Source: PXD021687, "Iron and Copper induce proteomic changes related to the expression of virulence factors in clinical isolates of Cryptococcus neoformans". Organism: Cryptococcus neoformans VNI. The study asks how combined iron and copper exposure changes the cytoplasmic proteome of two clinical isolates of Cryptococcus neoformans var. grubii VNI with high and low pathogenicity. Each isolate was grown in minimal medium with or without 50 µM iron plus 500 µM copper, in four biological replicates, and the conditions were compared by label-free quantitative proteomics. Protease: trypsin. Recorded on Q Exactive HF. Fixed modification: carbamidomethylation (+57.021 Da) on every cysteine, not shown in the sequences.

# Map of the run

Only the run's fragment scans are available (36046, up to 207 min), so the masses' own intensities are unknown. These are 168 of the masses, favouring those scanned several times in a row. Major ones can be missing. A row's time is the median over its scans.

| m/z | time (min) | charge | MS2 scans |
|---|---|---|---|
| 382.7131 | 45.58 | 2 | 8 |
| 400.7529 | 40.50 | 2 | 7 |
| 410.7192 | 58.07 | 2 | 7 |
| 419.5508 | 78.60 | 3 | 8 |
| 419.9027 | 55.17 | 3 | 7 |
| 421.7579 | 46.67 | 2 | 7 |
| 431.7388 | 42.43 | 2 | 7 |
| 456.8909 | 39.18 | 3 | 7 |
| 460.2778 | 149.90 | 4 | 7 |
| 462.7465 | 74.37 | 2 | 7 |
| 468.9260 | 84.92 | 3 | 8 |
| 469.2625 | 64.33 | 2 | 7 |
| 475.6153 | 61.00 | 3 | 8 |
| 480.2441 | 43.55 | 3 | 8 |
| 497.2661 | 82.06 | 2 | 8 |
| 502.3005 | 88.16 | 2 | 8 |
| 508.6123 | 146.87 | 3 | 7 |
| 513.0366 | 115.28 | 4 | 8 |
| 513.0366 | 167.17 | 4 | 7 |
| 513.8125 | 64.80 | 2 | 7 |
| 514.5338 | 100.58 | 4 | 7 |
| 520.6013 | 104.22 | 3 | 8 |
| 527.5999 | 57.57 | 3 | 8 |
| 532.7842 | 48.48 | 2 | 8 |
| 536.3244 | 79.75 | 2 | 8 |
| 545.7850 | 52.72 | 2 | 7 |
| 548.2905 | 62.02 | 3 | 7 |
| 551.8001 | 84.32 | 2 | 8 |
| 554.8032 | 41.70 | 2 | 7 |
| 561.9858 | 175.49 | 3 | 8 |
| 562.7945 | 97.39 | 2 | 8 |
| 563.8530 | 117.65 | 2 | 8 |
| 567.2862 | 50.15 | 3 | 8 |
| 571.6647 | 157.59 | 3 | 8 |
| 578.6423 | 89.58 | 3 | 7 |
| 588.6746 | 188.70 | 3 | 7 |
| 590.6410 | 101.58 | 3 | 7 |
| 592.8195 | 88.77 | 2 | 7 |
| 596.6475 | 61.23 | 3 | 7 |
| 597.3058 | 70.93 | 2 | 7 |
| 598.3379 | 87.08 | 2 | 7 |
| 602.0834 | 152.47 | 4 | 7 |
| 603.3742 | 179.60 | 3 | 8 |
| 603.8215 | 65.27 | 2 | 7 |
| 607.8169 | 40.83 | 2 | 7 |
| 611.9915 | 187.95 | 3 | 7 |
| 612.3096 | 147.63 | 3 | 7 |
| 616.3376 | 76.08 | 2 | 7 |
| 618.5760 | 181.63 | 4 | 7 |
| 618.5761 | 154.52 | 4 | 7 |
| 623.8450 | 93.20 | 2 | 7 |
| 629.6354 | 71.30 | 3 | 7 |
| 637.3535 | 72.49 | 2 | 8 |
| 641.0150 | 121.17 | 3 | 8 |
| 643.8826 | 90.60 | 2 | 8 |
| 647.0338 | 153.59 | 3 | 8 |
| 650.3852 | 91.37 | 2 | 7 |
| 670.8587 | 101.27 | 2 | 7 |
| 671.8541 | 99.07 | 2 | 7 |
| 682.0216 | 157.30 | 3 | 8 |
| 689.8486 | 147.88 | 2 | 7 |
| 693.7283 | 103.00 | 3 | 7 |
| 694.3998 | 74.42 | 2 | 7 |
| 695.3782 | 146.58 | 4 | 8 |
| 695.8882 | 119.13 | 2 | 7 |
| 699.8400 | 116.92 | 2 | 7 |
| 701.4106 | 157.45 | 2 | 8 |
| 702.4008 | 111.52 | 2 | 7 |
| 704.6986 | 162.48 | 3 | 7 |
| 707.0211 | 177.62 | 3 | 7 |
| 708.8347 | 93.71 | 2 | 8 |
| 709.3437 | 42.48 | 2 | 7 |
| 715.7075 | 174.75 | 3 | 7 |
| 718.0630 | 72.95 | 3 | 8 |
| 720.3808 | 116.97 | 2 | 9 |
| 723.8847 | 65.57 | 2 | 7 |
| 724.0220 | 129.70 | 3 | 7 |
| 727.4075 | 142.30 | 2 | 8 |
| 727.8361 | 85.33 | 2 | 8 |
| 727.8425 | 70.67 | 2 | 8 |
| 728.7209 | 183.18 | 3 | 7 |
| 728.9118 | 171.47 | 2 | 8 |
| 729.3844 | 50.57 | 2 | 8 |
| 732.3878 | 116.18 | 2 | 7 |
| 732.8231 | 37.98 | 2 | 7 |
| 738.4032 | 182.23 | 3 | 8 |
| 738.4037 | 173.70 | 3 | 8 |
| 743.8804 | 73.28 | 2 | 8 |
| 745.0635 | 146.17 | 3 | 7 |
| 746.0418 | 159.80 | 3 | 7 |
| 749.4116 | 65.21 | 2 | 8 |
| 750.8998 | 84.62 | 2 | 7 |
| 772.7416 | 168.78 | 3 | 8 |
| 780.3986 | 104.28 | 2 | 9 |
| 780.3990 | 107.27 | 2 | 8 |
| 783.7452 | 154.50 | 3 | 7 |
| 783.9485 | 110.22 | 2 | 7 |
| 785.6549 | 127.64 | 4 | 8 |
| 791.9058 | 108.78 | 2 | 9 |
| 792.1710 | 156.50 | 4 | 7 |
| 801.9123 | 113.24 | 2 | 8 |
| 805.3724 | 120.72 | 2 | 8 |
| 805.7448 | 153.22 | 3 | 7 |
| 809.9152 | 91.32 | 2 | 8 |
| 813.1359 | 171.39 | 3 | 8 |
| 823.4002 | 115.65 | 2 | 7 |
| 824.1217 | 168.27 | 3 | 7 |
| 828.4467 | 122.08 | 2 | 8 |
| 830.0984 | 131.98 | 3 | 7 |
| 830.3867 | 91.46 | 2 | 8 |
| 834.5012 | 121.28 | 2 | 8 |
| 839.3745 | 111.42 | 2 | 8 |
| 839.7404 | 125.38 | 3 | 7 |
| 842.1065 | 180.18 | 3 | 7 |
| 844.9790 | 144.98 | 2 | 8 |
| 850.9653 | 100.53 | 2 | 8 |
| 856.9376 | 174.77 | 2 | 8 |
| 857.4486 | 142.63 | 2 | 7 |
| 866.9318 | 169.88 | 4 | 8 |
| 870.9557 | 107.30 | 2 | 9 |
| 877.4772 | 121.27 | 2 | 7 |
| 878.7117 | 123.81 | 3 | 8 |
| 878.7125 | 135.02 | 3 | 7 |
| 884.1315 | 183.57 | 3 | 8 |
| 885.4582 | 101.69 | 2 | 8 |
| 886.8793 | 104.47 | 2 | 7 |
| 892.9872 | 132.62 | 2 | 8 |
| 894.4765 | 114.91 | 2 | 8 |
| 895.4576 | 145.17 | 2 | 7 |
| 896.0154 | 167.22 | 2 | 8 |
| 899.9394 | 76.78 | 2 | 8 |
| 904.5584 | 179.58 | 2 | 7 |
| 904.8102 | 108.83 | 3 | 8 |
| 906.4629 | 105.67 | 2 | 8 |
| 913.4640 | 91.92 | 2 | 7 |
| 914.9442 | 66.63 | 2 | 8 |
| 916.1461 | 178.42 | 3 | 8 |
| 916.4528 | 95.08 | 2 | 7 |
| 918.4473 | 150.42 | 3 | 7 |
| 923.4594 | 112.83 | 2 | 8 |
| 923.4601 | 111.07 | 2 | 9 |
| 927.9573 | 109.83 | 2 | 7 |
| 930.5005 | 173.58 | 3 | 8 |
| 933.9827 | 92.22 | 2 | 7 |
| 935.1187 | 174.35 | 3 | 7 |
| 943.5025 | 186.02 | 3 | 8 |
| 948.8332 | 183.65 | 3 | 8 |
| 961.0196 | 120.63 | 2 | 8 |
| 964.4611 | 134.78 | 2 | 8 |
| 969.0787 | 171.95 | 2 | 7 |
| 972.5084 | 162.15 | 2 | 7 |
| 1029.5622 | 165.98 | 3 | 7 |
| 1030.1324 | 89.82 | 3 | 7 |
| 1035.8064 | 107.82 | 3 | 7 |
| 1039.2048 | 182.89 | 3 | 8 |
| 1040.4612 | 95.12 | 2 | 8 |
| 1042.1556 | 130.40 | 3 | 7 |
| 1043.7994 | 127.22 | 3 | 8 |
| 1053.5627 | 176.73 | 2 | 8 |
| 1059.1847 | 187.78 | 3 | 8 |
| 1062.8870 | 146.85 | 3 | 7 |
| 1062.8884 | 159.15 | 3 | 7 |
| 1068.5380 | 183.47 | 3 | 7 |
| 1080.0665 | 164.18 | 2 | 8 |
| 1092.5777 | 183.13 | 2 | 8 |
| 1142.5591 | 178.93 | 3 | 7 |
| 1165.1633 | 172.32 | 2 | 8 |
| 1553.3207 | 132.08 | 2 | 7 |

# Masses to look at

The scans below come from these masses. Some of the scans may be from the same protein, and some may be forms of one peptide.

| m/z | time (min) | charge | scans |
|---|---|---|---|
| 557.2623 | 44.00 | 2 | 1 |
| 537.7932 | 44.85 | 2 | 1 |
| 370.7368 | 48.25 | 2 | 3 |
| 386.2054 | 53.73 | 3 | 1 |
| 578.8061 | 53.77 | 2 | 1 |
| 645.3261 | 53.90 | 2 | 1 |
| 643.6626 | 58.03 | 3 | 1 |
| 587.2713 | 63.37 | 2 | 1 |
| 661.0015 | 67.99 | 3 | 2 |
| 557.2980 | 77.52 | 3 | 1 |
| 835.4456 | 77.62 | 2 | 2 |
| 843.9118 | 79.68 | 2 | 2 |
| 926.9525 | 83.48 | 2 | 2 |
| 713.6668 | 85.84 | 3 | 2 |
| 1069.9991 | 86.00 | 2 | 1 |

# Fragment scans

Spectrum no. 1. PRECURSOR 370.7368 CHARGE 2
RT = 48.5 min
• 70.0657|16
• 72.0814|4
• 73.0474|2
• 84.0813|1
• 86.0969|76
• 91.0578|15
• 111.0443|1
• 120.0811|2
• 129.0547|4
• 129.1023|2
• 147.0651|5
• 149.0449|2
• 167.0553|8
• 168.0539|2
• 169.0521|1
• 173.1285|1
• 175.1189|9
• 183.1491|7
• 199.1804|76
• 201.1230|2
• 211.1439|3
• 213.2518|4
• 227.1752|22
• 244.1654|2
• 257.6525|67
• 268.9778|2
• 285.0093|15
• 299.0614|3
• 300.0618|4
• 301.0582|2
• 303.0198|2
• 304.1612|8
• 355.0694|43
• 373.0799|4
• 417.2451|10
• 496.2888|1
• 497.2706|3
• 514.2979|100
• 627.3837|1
Annotation: {"514.2979": "y5", "257.6525": "y5(2+)", "627.3837": "y6", "227.1752": "b2", "129.1023": "y1-H2O", "497.2706": "y5-NH3", "199.1804": "a2", "70.0657": "Imm-P", "84.0813": "Imm-K-NH3", "86.0969": "Imm-L/I"}
Putative peptide: LIAPAQK (50%) / LIPAAQK (10%) / none of these (40%)

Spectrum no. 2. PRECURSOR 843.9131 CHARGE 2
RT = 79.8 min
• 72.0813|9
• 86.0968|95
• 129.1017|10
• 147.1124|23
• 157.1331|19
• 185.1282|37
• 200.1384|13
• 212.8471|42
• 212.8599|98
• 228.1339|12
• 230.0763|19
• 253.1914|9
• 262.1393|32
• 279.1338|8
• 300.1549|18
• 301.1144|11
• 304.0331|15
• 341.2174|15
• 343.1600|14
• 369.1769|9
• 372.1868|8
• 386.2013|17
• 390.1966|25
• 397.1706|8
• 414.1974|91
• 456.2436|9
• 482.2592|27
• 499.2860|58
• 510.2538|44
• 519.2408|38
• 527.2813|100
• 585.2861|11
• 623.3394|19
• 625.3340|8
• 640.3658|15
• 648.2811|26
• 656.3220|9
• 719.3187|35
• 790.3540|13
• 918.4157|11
Annotation: {"147.1124": "y1", "262.1393": "y2", "390.1966": "y3", "519.2408": "y4", "648.2811": "y5", "719.3187": "y6", "790.3540": "y7", "918.4157": "y8", "185.1282": "b2", "300.1549": "b3", "414.1974": "b4", "527.2813": "b5", "640.3658": "b6", "129.1017": "y1-H2O", "372.1868": "y3-H2O", "397.1706": "b4-NH3", "510.2538": "b5-NH3", "623.3394": "b6-NH3", "157.1331": "a2", "386.2013": "a4", "499.2860": "a5", "200.1384": "int. NI-CO", "228.1339": "int. NI", "230.0763": "int. DN", "301.1144": "int. ADN", "341.2174": "int. NIL", "343.1600": "int. DNI", "456.2436": "int. DNIL", "86.0968": "Imm-L/I"}
Putative peptide: IADNILEQAAEEQDK (99%)

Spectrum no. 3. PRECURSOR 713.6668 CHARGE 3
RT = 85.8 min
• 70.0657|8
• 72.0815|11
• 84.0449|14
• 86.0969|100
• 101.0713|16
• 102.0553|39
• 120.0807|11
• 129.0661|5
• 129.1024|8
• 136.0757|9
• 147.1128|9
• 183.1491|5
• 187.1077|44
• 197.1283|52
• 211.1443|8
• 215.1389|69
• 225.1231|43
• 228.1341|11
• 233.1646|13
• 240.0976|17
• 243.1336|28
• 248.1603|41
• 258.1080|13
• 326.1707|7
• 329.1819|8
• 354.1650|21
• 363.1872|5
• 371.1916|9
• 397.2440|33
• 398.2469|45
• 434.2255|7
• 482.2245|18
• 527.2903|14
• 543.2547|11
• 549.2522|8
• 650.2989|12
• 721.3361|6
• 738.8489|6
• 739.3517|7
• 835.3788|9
Annotation: {"147.1128": "y1", "248.1603": "y2", "363.1872": "y3", "434.2255": "y4", "549.2522": "y5", "650.2989": "y6", "721.3361": "y7", "835.3788": "y8", "738.8489": "y13(2+)", "243.1336": "b2", "129.1024": "y1-H2O", "225.1231": "b2-H2O", "354.1650": "b3-H2O", "482.2245": "b4-H2O", "102.0553": "a1", "215.1389": "a2", "228.1341": "int. IN", "240.0976": "int. EQ-H2O", "258.1080": "int. EQ", "371.1916": "int. LEQ", "84.0449": "Imm-E-H2O", "86.0969": "Imm-L/I", "101.0713": "Imm-Q", "136.0757": "Imm-Y", "739.3517": "y13(2+)+i"}
Putative peptide: ELEQYYDHIINATDADTK (99%)

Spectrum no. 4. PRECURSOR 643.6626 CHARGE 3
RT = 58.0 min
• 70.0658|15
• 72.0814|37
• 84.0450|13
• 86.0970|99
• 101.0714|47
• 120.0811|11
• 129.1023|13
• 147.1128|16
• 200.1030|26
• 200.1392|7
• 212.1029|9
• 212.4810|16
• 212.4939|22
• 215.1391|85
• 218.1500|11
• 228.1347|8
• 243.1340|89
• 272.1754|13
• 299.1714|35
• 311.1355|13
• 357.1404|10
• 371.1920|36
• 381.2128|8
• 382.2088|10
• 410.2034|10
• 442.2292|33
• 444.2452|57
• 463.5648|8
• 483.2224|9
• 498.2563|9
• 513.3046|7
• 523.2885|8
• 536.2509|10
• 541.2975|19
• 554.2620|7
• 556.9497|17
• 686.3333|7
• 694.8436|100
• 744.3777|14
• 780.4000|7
Annotation: {"147.1128": "y1", "381.2128": "y3", "523.2885": "y5", "694.8436": "y13(2+)", "744.3777": "y14(2+)", "243.1340": "b2", "371.1920": "b3", "442.2292": "b4", "541.2975": "b5", "129.1023": "y1-H2O", "686.3333": "y13-NH3(2+)", "215.1391": "a2", "513.3046": "a5", "200.1030": "int. QA", "212.1029": "int. PN", "299.1714": "int. QAV", "382.2088": "int. AVPN", "70.0658": "Imm-P", "72.0814": "Imm-V", "84.0450": "Imm-E-H2O", "86.0970": "Imm-L/I", "101.0714": "Imm-Q", "120.0811": "Imm-F"}
Putative peptide: LEQAVPNSESHTLAASFK (90%)

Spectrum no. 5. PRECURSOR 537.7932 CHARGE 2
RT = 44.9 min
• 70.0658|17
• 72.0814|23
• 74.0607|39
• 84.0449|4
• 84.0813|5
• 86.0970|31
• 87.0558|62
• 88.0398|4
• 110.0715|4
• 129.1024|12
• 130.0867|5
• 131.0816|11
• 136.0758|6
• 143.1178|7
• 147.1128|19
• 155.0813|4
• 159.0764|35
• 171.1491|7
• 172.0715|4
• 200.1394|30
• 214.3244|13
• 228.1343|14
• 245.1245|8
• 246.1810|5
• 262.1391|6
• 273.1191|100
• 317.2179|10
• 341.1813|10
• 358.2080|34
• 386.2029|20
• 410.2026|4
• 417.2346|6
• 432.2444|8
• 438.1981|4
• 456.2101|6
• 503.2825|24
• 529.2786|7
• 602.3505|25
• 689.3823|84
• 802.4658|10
Annotation: {"147.1128": "y1", "246.1810": "y2", "317.2179": "y3", "432.2444": "y4", "503.2825": "y5", "602.3505": "y6", "689.3823": "y7", "802.4658": "y8", "159.0764": "b2", "273.1191": "b3", "386.2029": "b4", "129.1024": "y1-H2O", "130.0867": "y1-NH3", "456.2101": "b5-NH3", "74.0607": "a1", "131.0816": "a2", "245.1245": "a3", "358.2080": "a4", "529.2786": "precursor-NH3(2+)", "172.0715": "int. GN", "200.1394": "int. NI-CO", "228.1343": "int. NI", "72.0814": "Imm-V", "84.0813": "Imm-K-NH3", "86.0970": "Imm-L/I", "87.0558": "Imm-N", "88.0398": "Imm-D"}
Putative peptide: TGNISVADAVK (99%)

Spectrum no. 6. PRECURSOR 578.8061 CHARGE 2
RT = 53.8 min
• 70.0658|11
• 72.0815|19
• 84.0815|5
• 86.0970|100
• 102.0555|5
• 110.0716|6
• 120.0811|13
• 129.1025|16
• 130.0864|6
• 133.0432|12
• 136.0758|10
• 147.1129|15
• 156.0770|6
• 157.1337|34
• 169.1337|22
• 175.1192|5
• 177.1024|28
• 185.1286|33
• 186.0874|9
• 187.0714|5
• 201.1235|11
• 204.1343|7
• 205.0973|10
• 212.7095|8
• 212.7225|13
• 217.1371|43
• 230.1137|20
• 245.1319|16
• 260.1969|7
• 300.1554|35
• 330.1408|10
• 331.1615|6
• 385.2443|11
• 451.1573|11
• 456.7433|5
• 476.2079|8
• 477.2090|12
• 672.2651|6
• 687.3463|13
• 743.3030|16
Annotation: {"147.1129": "y1", "260.1969": "y2", "456.7433": "y8(2+)", "245.1319": "b2", "129.1025": "y1-H2O", "130.0864": "y1-NH3", "217.1371": "a2", "300.1554": "int. DLA", "84.0815": "Imm-K-NH3", "86.0970": "Imm-L/I", "102.0555": "Imm-E", "110.0716": "Imm-H"}
Putative peptide: LMSDLAEHIK (90%)

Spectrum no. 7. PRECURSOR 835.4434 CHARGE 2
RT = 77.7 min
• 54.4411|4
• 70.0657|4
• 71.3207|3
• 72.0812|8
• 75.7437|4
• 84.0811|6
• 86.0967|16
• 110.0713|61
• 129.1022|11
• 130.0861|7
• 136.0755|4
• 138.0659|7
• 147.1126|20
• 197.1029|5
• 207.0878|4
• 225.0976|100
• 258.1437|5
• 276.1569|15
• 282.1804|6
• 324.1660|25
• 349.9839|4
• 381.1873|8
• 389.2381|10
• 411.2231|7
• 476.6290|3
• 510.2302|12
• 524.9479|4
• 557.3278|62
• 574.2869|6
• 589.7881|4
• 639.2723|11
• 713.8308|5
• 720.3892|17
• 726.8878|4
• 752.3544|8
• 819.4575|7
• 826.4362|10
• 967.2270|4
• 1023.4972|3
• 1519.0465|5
Annotation: {"147.1126": "y1", "276.1569": "y2", "389.2381": "y3", "557.3278": "y5", "720.3892": "y6", "819.4575": "y7", "225.0976": "b2", "324.1660": "b3", "381.1873": "b4", "510.2302": "b5", "639.2723": "b6", "752.3544": "b7", "129.1022": "y1-H2O", "130.0861": "y1-NH3", "258.1437": "y2-H2O", "207.0878": "b2-H2O", "197.1029": "a2", "826.4362": "precursor-H2O(2+)", "282.1804": "int. PAL", "411.2231": "int. PALE", "70.0657": "Imm-P", "72.0812": "Imm-V", "84.0811": "Imm-K-NH3", "86.0967": "Imm-L/I", "110.0713": "Imm-H", "136.0755": "Imm-Y"}
Putative peptide: HSVGEELVVYPALEK (99%)

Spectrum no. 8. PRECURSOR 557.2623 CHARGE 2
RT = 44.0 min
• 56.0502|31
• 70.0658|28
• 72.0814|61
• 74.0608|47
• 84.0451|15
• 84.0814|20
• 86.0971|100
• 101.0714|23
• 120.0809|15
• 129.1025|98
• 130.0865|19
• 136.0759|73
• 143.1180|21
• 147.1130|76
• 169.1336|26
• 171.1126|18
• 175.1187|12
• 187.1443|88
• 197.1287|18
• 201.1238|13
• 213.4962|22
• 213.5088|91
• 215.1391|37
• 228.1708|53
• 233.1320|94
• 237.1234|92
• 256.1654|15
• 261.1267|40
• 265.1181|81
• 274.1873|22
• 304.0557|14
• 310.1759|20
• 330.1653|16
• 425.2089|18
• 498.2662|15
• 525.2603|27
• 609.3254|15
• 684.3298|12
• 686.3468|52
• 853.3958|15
Annotation: {"147.1130": "y1", "609.3254": "y5", "853.3958": "y7", "261.1267": "b2", "129.1025": "y1-H2O", "130.0865": "y1-NH3", "228.1708": "y2-H2O", "197.1287": "b2-CH4SO", "233.1320": "a2", "525.2603": "precursor-CH4SO(2+)", "72.0814": "Imm-V", "84.0451": "Imm-E-H2O", "84.0814": "Imm-K-NH3", "86.0971": "Imm-L/I", "136.0759": "Imm-Y"}
Putative peptide: M(+15.99)LEDYEAVK (90%)

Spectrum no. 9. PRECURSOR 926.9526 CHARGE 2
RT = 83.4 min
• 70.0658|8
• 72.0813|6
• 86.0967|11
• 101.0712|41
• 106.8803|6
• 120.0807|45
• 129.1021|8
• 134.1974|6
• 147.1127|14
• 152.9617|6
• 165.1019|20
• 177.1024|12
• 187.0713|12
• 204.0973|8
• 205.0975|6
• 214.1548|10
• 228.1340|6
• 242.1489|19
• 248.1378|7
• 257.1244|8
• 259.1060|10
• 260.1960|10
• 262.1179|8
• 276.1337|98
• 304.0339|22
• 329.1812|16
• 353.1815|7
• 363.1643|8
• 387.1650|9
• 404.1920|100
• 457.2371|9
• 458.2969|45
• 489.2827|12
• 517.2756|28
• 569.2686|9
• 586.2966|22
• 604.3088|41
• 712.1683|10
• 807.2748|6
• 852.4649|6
Annotation: {"147.1127": "y1", "260.1960": "y2", "458.2969": "y4", "276.1337": "b2", "404.1920": "b3", "517.2756": "b4", "604.3088": "b5", "129.1021": "y1-H2O", "259.1060": "b2-NH3", "387.1650": "b3-NH3", "586.2966": "b5-H2O", "248.1378": "a2", "489.2827": "a4", "214.1548": "int. QL-CO", "242.1489": "int. QL", "257.1244": "int. QQ", "329.1812": "int. QLS", "457.2371": "int. QQLS", "70.0658": "Imm-P", "86.0967": "Imm-L/I", "101.0712": "Imm-Q", "120.0807": "Imm-F"}
Putative peptide: FQQLSPSDSEFEPTIK (90%)

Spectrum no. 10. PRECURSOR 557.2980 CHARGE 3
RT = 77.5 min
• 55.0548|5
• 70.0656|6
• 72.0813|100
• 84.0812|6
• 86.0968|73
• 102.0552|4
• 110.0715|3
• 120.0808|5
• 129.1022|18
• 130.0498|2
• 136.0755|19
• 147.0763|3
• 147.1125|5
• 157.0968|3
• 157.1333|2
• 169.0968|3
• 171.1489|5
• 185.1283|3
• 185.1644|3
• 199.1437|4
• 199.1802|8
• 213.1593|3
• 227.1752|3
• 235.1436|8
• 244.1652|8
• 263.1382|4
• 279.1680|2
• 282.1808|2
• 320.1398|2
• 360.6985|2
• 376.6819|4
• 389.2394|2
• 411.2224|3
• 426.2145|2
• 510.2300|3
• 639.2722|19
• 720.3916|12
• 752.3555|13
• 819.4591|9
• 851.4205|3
The same neutral mass as scan 7, in a different charge state and at about the same time. Recurring here: scan 7's b5, b6, b7, y1, y3, y6 and y7.
Annotation: {"147.1125": "y1", "389.2394": "y3", "279.1680": "y5(2+)", "720.3916": "y6", "360.6985": "y6(2+)", "819.4591": "y7", "510.2300": "b5", "639.2722": "b6", "320.1398": "b6(2+)", "752.3555": "b7", "376.6819": "b7(2+)", "851.4205": "b8", "426.2145": "b8(2+)", "129.1022": "y1-H2O", "157.0968": "int. VG", "157.1333": "int. AL-CO", "169.0968": "int. PA", "171.1489": "int. VV-CO", "185.1283": "int. AL", "185.1644": "int. LV-CO", "199.1437": "int. VV", "213.1593": "int. LV", "235.1436": "int. VY-CO", "263.1382": "int. VY", "282.1808": "int. PAL", "411.2224": "int. PALE", "70.0656": "Imm-P", "72.0813": "Imm-V", "84.0812": "Imm-K-NH3", "86.0968": "Imm-L/I", "102.0552": "Imm-E", "110.0715": "Imm-H", "136.0755": "Imm-Y"}
Putative peptide: HSVGEELVVYPALEK (99%)

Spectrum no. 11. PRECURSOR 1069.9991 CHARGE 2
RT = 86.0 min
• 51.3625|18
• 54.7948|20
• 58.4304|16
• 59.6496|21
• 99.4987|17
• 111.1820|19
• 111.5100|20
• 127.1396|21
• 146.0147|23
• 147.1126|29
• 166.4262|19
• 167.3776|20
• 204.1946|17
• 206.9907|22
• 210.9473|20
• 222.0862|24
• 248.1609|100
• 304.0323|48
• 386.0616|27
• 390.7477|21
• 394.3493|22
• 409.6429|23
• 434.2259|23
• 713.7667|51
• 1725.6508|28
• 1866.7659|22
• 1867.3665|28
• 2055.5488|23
The same neutral mass as scan 3, at another charge and at about the same time. Shared peaks include scan 3's y1, y2 and y4.
Annotation: {"147.1126": "y1", "248.1609": "y2", "434.2259": "y4"}
Putative peptide: ELEQYYDHIINATDADTK (60%) / none of these (40%)

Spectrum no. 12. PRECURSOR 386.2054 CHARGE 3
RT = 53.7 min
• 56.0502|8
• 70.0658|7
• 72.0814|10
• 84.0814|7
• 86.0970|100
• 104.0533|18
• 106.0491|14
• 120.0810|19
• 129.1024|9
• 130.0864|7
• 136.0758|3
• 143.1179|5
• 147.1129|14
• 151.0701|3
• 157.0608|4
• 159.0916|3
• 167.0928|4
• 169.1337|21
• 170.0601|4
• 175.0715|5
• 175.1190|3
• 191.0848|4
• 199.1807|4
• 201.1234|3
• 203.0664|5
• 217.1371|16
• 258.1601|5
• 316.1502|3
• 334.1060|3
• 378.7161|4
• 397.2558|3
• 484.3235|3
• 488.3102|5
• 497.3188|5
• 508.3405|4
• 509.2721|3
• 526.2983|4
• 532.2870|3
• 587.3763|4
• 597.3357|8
Annotation: {"147.1129": "y1", "397.2558": "y3", "526.2983": "y4", "597.3357": "y5", "129.1024": "y1-H2O", "130.0864": "y1-NH3", "509.2721": "y4-NH3", "217.1371": "a2", "175.0715": "int. SD-CO", "203.0664": "int. SD", "316.1502": "int. SDL", "334.1060": "int. MSD", "84.0814": "Imm-K-NH3", "86.0970": "Imm-L/I", "104.0533": "Imm-M"}
Putative peptide: LMSDLAEHIK (90%)

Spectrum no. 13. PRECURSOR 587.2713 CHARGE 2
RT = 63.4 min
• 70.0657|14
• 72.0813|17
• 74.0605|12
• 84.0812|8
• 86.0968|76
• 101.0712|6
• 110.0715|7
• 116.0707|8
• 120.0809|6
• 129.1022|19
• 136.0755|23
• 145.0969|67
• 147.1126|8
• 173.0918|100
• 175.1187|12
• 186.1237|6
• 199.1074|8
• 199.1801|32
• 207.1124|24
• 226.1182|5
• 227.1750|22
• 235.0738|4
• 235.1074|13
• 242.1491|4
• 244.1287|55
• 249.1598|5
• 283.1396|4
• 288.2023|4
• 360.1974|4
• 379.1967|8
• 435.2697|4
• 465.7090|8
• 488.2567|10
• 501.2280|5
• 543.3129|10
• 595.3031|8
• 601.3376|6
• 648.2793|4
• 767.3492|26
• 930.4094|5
Annotation: {"175.1187": "y1", "288.2023": "y2", "435.2697": "y3", "595.3031": "y4", "767.3492": "y6", "930.4094": "y7", "465.7090": "y7(2+)", "501.2280": "y8(2+)", "173.0918": "b2", "244.1287": "b3", "226.1182": "b3-H2O", "74.0605": "a1", "145.0969": "a2", "207.1124": "int. AY-CO", "235.1074": "int. AY", "86.0968": "Imm-L/I", "120.0809": "Imm-F", "136.0755": "Imm-Y"}
Putative peptide: TAAYGDCFLR (99%)

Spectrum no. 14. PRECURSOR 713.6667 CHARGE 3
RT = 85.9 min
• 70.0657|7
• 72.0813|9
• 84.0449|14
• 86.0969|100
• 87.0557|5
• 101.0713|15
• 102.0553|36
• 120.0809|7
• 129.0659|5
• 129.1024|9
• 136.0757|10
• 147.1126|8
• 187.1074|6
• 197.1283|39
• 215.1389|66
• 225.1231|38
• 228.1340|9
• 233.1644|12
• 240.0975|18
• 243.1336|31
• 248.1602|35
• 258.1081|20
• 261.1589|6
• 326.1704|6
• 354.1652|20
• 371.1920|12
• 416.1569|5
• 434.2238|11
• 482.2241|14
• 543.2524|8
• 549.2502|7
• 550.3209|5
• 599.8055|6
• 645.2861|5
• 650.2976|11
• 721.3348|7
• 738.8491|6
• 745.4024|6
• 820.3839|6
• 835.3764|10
The same precursor as scan 3 and at about the same time. Shared peaks include scan 3's y1, y2, y4, y5, y6, y7, y8 and y13(2+).
Annotation: {"147.1126": "y1", "248.1602": "y2", "434.2238": "y4", "549.2502": "y5", "650.2976": "y6", "721.3348": "y7", "835.3764": "y8", "599.8055": "y11(2+)", "738.8491": "y13(2+)", "820.3839": "y14(2+)", "243.1336": "b2", "129.1024": "y1-H2O", "225.1231": "b2-H2O", "354.1652": "b3-H2O", "482.2241": "b4-H2O", "645.2861": "b5-H2O", "102.0553": "a1", "215.1389": "a2", "228.1340": "int. IN", "240.0975": "int. EQ-H2O", "258.1081": "int. EQ", "371.1920": "int. LEQ", "416.1569": "int. YDH", "84.0449": "Imm-E-H2O", "86.0969": "Imm-L/I", "87.0557": "Imm-N", "101.0713": "Imm-Q", "136.0757": "Imm-Y"}
Putative peptide: ELEQYYDHIINATDADTK (99%)

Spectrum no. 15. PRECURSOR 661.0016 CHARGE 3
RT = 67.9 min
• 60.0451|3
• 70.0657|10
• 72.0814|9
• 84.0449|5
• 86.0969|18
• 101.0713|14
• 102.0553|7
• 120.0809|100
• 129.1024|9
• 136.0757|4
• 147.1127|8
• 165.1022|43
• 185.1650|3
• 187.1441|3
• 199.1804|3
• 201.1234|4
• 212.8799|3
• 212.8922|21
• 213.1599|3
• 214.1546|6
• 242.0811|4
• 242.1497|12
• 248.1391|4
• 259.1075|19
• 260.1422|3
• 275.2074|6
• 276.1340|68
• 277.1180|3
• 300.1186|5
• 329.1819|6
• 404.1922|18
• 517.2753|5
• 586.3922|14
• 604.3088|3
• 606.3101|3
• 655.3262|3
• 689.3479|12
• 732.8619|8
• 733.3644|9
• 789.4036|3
Compared with scan 9, this peptide measures about 128.09 Da heavier. Shared peaks include scan 9's b2, b3, b4, b5 and y1. Shifted by that mass: that scan's y4 to 586.3922 (y5 here).
Annotation: {"147.1127": "y1", "275.2074": "y2", "586.3922": "y5", "689.3479": "y12(2+)", "732.8619": "y13(2+)", "789.4036": "y14(2+)", "276.1340": "b2", "404.1922": "b3", "517.2753": "b4", "604.3088": "b5", "129.1024": "y1-H2O", "259.1075": "b2-NH3", "248.1391": "a2", "655.3262": "precursor-NH3(3+)", "201.1234": "int. LS", "214.1546": "int. QL-CO", "242.1497": "int. QL", "277.1180": "int. EF", "300.1186": "int. PSD", "329.1819": "int. QLS", "60.0451": "Imm-S", "70.0657": "Imm-P", "84.0449": "Imm-E-H2O", "86.0969": "Imm-L/I", "101.0713": "Imm-Q", "102.0553": "Imm-E", "120.0809": "Imm-F", "733.3644": "y13(2+)+i"}
Putative peptide: FQQLSPSDSEFEPTIKK (90%)

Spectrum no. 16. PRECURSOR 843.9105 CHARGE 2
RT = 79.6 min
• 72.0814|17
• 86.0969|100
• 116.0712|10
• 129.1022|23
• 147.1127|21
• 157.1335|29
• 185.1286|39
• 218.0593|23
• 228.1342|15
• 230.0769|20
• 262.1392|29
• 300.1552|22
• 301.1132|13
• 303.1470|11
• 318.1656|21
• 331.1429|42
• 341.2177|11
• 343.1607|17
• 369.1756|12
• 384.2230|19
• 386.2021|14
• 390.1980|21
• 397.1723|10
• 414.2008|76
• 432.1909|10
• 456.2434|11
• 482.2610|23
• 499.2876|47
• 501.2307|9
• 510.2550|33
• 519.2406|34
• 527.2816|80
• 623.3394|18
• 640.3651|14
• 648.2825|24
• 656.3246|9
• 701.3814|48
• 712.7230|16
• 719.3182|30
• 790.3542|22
Same precursor as scan 2 and at about the same time. Shared peaks include that scan's b6, y1, y2, y3, y4, y5, y6 and y7.
Annotation: {"147.1127": "y1", "262.1392": "y2", "390.1980": "y3", "519.2406": "y4", "648.2825": "y5", "719.3182": "y6", "790.3542": "y7", "185.1286": "b2", "300.1552": "b3", "414.2008": "b4", "527.2816": "b5", "640.3651": "b6", "129.1022": "y1-H2O", "501.2307": "y4-H2O", "397.1723": "b4-NH3", "510.2550": "b5-NH3", "623.3394": "b6-NH3", "157.1335": "a2", "386.2021": "a4", "499.2876": "a5", "228.1342": "int. NI", "230.0769": "int. DN", "301.1132": "int. ADN", "341.2177": "int. NIL", "343.1607": "int. DNI", "456.2434": "int. DNIL", "86.0969": "Imm-L/I"}
Putative peptide: IADNILEQAAEEQDK (99%)

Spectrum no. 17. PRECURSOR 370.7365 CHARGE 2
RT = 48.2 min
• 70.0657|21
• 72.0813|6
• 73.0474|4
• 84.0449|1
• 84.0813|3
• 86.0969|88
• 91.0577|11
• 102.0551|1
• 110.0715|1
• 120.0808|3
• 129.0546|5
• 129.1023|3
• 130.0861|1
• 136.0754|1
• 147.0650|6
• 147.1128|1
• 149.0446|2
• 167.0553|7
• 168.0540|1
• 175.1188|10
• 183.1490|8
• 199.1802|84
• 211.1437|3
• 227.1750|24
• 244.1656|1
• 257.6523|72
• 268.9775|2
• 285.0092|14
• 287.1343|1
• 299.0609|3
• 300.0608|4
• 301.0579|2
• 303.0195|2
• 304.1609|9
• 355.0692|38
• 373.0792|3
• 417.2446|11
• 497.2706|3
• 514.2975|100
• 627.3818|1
Annotation: {"147.1128": "y1", "514.2975": "y5", "257.6523": "y5(2+)", "627.3818": "y6", "227.1750": "b2", "129.1023": "y1-H2O", "130.0861": "y1-NH3", "497.2706": "y5-NH3", "199.1802": "a2", "70.0657": "Imm-P", "84.0449": "Imm-Q-NH3", "84.0813": "Imm-K-NH3", "86.0969": "Imm-L/I"}
Putative peptide: LIAPAQK (65%) / LIPAAQK (15%) / none of these (20%)

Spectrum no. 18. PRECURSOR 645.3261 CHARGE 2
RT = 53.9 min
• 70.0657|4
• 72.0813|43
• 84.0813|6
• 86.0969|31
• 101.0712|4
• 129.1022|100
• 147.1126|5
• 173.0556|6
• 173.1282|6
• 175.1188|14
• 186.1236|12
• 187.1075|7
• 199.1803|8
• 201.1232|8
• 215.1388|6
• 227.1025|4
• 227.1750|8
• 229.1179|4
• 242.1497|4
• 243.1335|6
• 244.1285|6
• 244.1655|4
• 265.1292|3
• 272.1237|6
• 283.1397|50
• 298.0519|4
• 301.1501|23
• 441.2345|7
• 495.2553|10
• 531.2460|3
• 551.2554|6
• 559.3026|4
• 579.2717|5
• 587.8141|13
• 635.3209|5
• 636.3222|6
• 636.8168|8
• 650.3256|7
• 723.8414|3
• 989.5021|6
Annotation: no assignments
Putative peptide: unknown

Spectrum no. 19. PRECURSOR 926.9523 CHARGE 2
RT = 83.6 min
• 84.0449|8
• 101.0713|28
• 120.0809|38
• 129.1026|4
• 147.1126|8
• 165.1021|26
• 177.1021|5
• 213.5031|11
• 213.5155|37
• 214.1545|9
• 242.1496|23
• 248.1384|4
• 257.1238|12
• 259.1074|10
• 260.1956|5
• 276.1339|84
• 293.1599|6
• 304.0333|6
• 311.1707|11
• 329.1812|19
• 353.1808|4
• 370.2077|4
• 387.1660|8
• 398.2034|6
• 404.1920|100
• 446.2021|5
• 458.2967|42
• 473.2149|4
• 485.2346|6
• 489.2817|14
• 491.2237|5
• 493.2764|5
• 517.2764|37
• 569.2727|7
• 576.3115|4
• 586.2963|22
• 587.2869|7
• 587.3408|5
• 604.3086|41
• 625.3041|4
The same precursor as scan 9 and at about the same time. Recurring here: that scan's b2, b3, b4, b5, y1, y2 and y4.
Annotation: {"147.1126": "y1", "260.1956": "y2", "458.2967": "y4", "587.3408": "y5", "625.3041": "y11(2+)", "276.1339": "b2", "404.1920": "b3", "517.2764": "b4", "604.3086": "b5", "129.1026": "y1-H2O", "259.1074": "b2-NH3", "387.1660": "b3-NH3", "586.2963": "b5-H2O", "587.2869": "b5-NH3", "248.1384": "a2", "489.2817": "a4", "576.3115": "a5", "214.1545": "int. QL-CO", "242.1496": "int. QL", "257.1238": "int. QQ", "311.1707": "int. QLS-H2O", "329.1812": "int. QLS", "370.2077": "int. QQL", "84.0449": "Imm-E-H2O", "101.0713": "Imm-Q", "120.0809": "Imm-F"}
Putative peptide: FQQLSPSDSEFEPTIK (99%)

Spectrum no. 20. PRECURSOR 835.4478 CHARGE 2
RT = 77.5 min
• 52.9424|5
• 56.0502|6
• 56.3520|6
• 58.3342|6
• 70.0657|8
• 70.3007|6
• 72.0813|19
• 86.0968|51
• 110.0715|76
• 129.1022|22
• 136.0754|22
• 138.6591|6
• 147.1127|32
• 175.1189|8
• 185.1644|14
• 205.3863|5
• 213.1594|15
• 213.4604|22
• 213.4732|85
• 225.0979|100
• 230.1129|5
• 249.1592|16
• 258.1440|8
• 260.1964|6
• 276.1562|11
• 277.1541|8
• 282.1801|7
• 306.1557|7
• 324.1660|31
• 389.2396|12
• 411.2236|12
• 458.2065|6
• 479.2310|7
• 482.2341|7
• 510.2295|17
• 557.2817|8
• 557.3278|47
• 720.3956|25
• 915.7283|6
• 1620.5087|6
The same precursor as scan 7 and at about the same time. The peaks in common include that scan's b2, b3, b5, y1, y2, y3, y5 and y6.
Annotation: {"147.1127": "y1", "276.1562": "y2", "389.2396": "y3", "557.3278": "y5", "720.3956": "y6", "225.0979": "b2", "324.1660": "b3", "510.2295": "b5", "557.2817": "b10(2+)", "129.1022": "y1-H2O", "258.1440": "y2-H2O", "306.1557": "b3-H2O", "482.2341": "a5", "185.1644": "int. LV-CO", "213.1594": "int. LV", "282.1801": "int. PAL", "411.2236": "int. PALE", "70.0657": "Imm-P", "72.0813": "Imm-V", "86.0968": "Imm-L/I", "110.0715": "Imm-H", "136.0754": "Imm-Y"}
Putative peptide: HSVGEELVVYPALEK (99%)

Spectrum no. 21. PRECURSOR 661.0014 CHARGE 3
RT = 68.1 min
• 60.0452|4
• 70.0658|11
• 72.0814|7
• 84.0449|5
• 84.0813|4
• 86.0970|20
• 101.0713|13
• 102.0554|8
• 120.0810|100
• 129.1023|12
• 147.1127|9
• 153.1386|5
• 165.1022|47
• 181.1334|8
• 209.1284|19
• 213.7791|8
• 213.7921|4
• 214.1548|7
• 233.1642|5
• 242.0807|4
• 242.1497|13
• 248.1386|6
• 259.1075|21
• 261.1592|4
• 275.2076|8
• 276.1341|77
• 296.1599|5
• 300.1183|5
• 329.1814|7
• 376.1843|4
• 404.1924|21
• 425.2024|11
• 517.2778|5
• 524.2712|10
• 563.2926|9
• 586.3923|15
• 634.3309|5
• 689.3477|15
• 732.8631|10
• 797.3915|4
Same precursor as scan 15 and at about the same time. Recurring here: scan 15's b2, b3, b4, y1, y2, y5, y12(2+) and y13(2+).
Annotation: {"147.1127": "y1", "275.2076": "y2", "586.3923": "y5", "689.3477": "y12(2+)", "732.8631": "y13(2+)", "276.1341": "b2", "404.1924": "b3", "517.2778": "b4", "129.1023": "y1-H2O", "259.1075": "b2-NH3", "248.1386": "a2", "214.1548": "int. QL-CO", "242.1497": "int. QL", "300.1183": "int. PSD", "329.1814": "int. QLS", "60.0452": "Imm-S", "70.0658": "Imm-P", "84.0449": "Imm-E-H2O", "84.0813": "Imm-K-NH3", "86.0970": "Imm-L/I", "101.0713": "Imm-Q", "102.0554": "Imm-E", "120.0810": "Imm-F"}
Putative peptide: FQQLSPSDSEFEPTIKK (90%)

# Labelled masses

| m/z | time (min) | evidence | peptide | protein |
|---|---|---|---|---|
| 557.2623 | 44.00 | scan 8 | M(+15.99)LEDYEAVK | TIF32 |
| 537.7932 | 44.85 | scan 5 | TGNISVADAVK | HHE domain-containing protein (J9VIQ1) |
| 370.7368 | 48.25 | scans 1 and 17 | LIAPAQK (uncertain) | TIF32, if the peptide is right |
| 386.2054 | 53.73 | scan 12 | LMSDLAEHIK | HHE domain-containing protein (J9VIQ1) |
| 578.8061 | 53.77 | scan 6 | LMSDLAEHIK | HHE domain-containing protein (J9VIQ1) |
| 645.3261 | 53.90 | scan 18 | no label | - |
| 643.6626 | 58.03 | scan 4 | LEQAVPNSESHTLAASFK | HHE domain-containing protein (J9VIQ1) |
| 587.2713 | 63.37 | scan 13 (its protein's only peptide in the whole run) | TAAYGDCFLR | U6 snRNA-associated Sm-like protein LSm6 (J9W111) (rests on one peptide) |
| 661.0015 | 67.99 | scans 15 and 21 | FQQLSPSDSEFEPTIKK | HHE domain-containing protein (J9VIQ1) |
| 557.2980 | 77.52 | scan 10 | HSVGEELVVYPALEK | HHE domain-containing protein (J9VIQ1) |
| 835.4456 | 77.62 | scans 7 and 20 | HSVGEELVVYPALEK | HHE domain-containing protein (J9VIQ1) |
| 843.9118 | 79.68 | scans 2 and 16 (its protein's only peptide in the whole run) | IADNILEQAAEEQDK | LSM4 (rests on one peptide) |
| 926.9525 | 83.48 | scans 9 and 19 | FQQLSPSDSEFEPTIK | HHE domain-containing protein (J9VIQ1) |
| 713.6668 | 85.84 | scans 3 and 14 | ELEQYYDHIINATDADTK | HHE domain-containing protein (J9VIQ1) |
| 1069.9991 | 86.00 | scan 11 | ELEQYYDHIINATDADTK (uncertain) | HHE domain-containing protein (J9VIQ1), if the peptide is right |

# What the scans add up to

- Scans 3, 4, 5, 6, 7, 9, 10, 12, 14, 15, 19, 20 and 21: 7 peptides of HHE domain-containing protein (CNAG_00315, J9VIQ1). These scans cover residues 41-51, 56-73, 87-101, 127-153 and 163-180 of its 224 residues. Scan 11 may belong here too.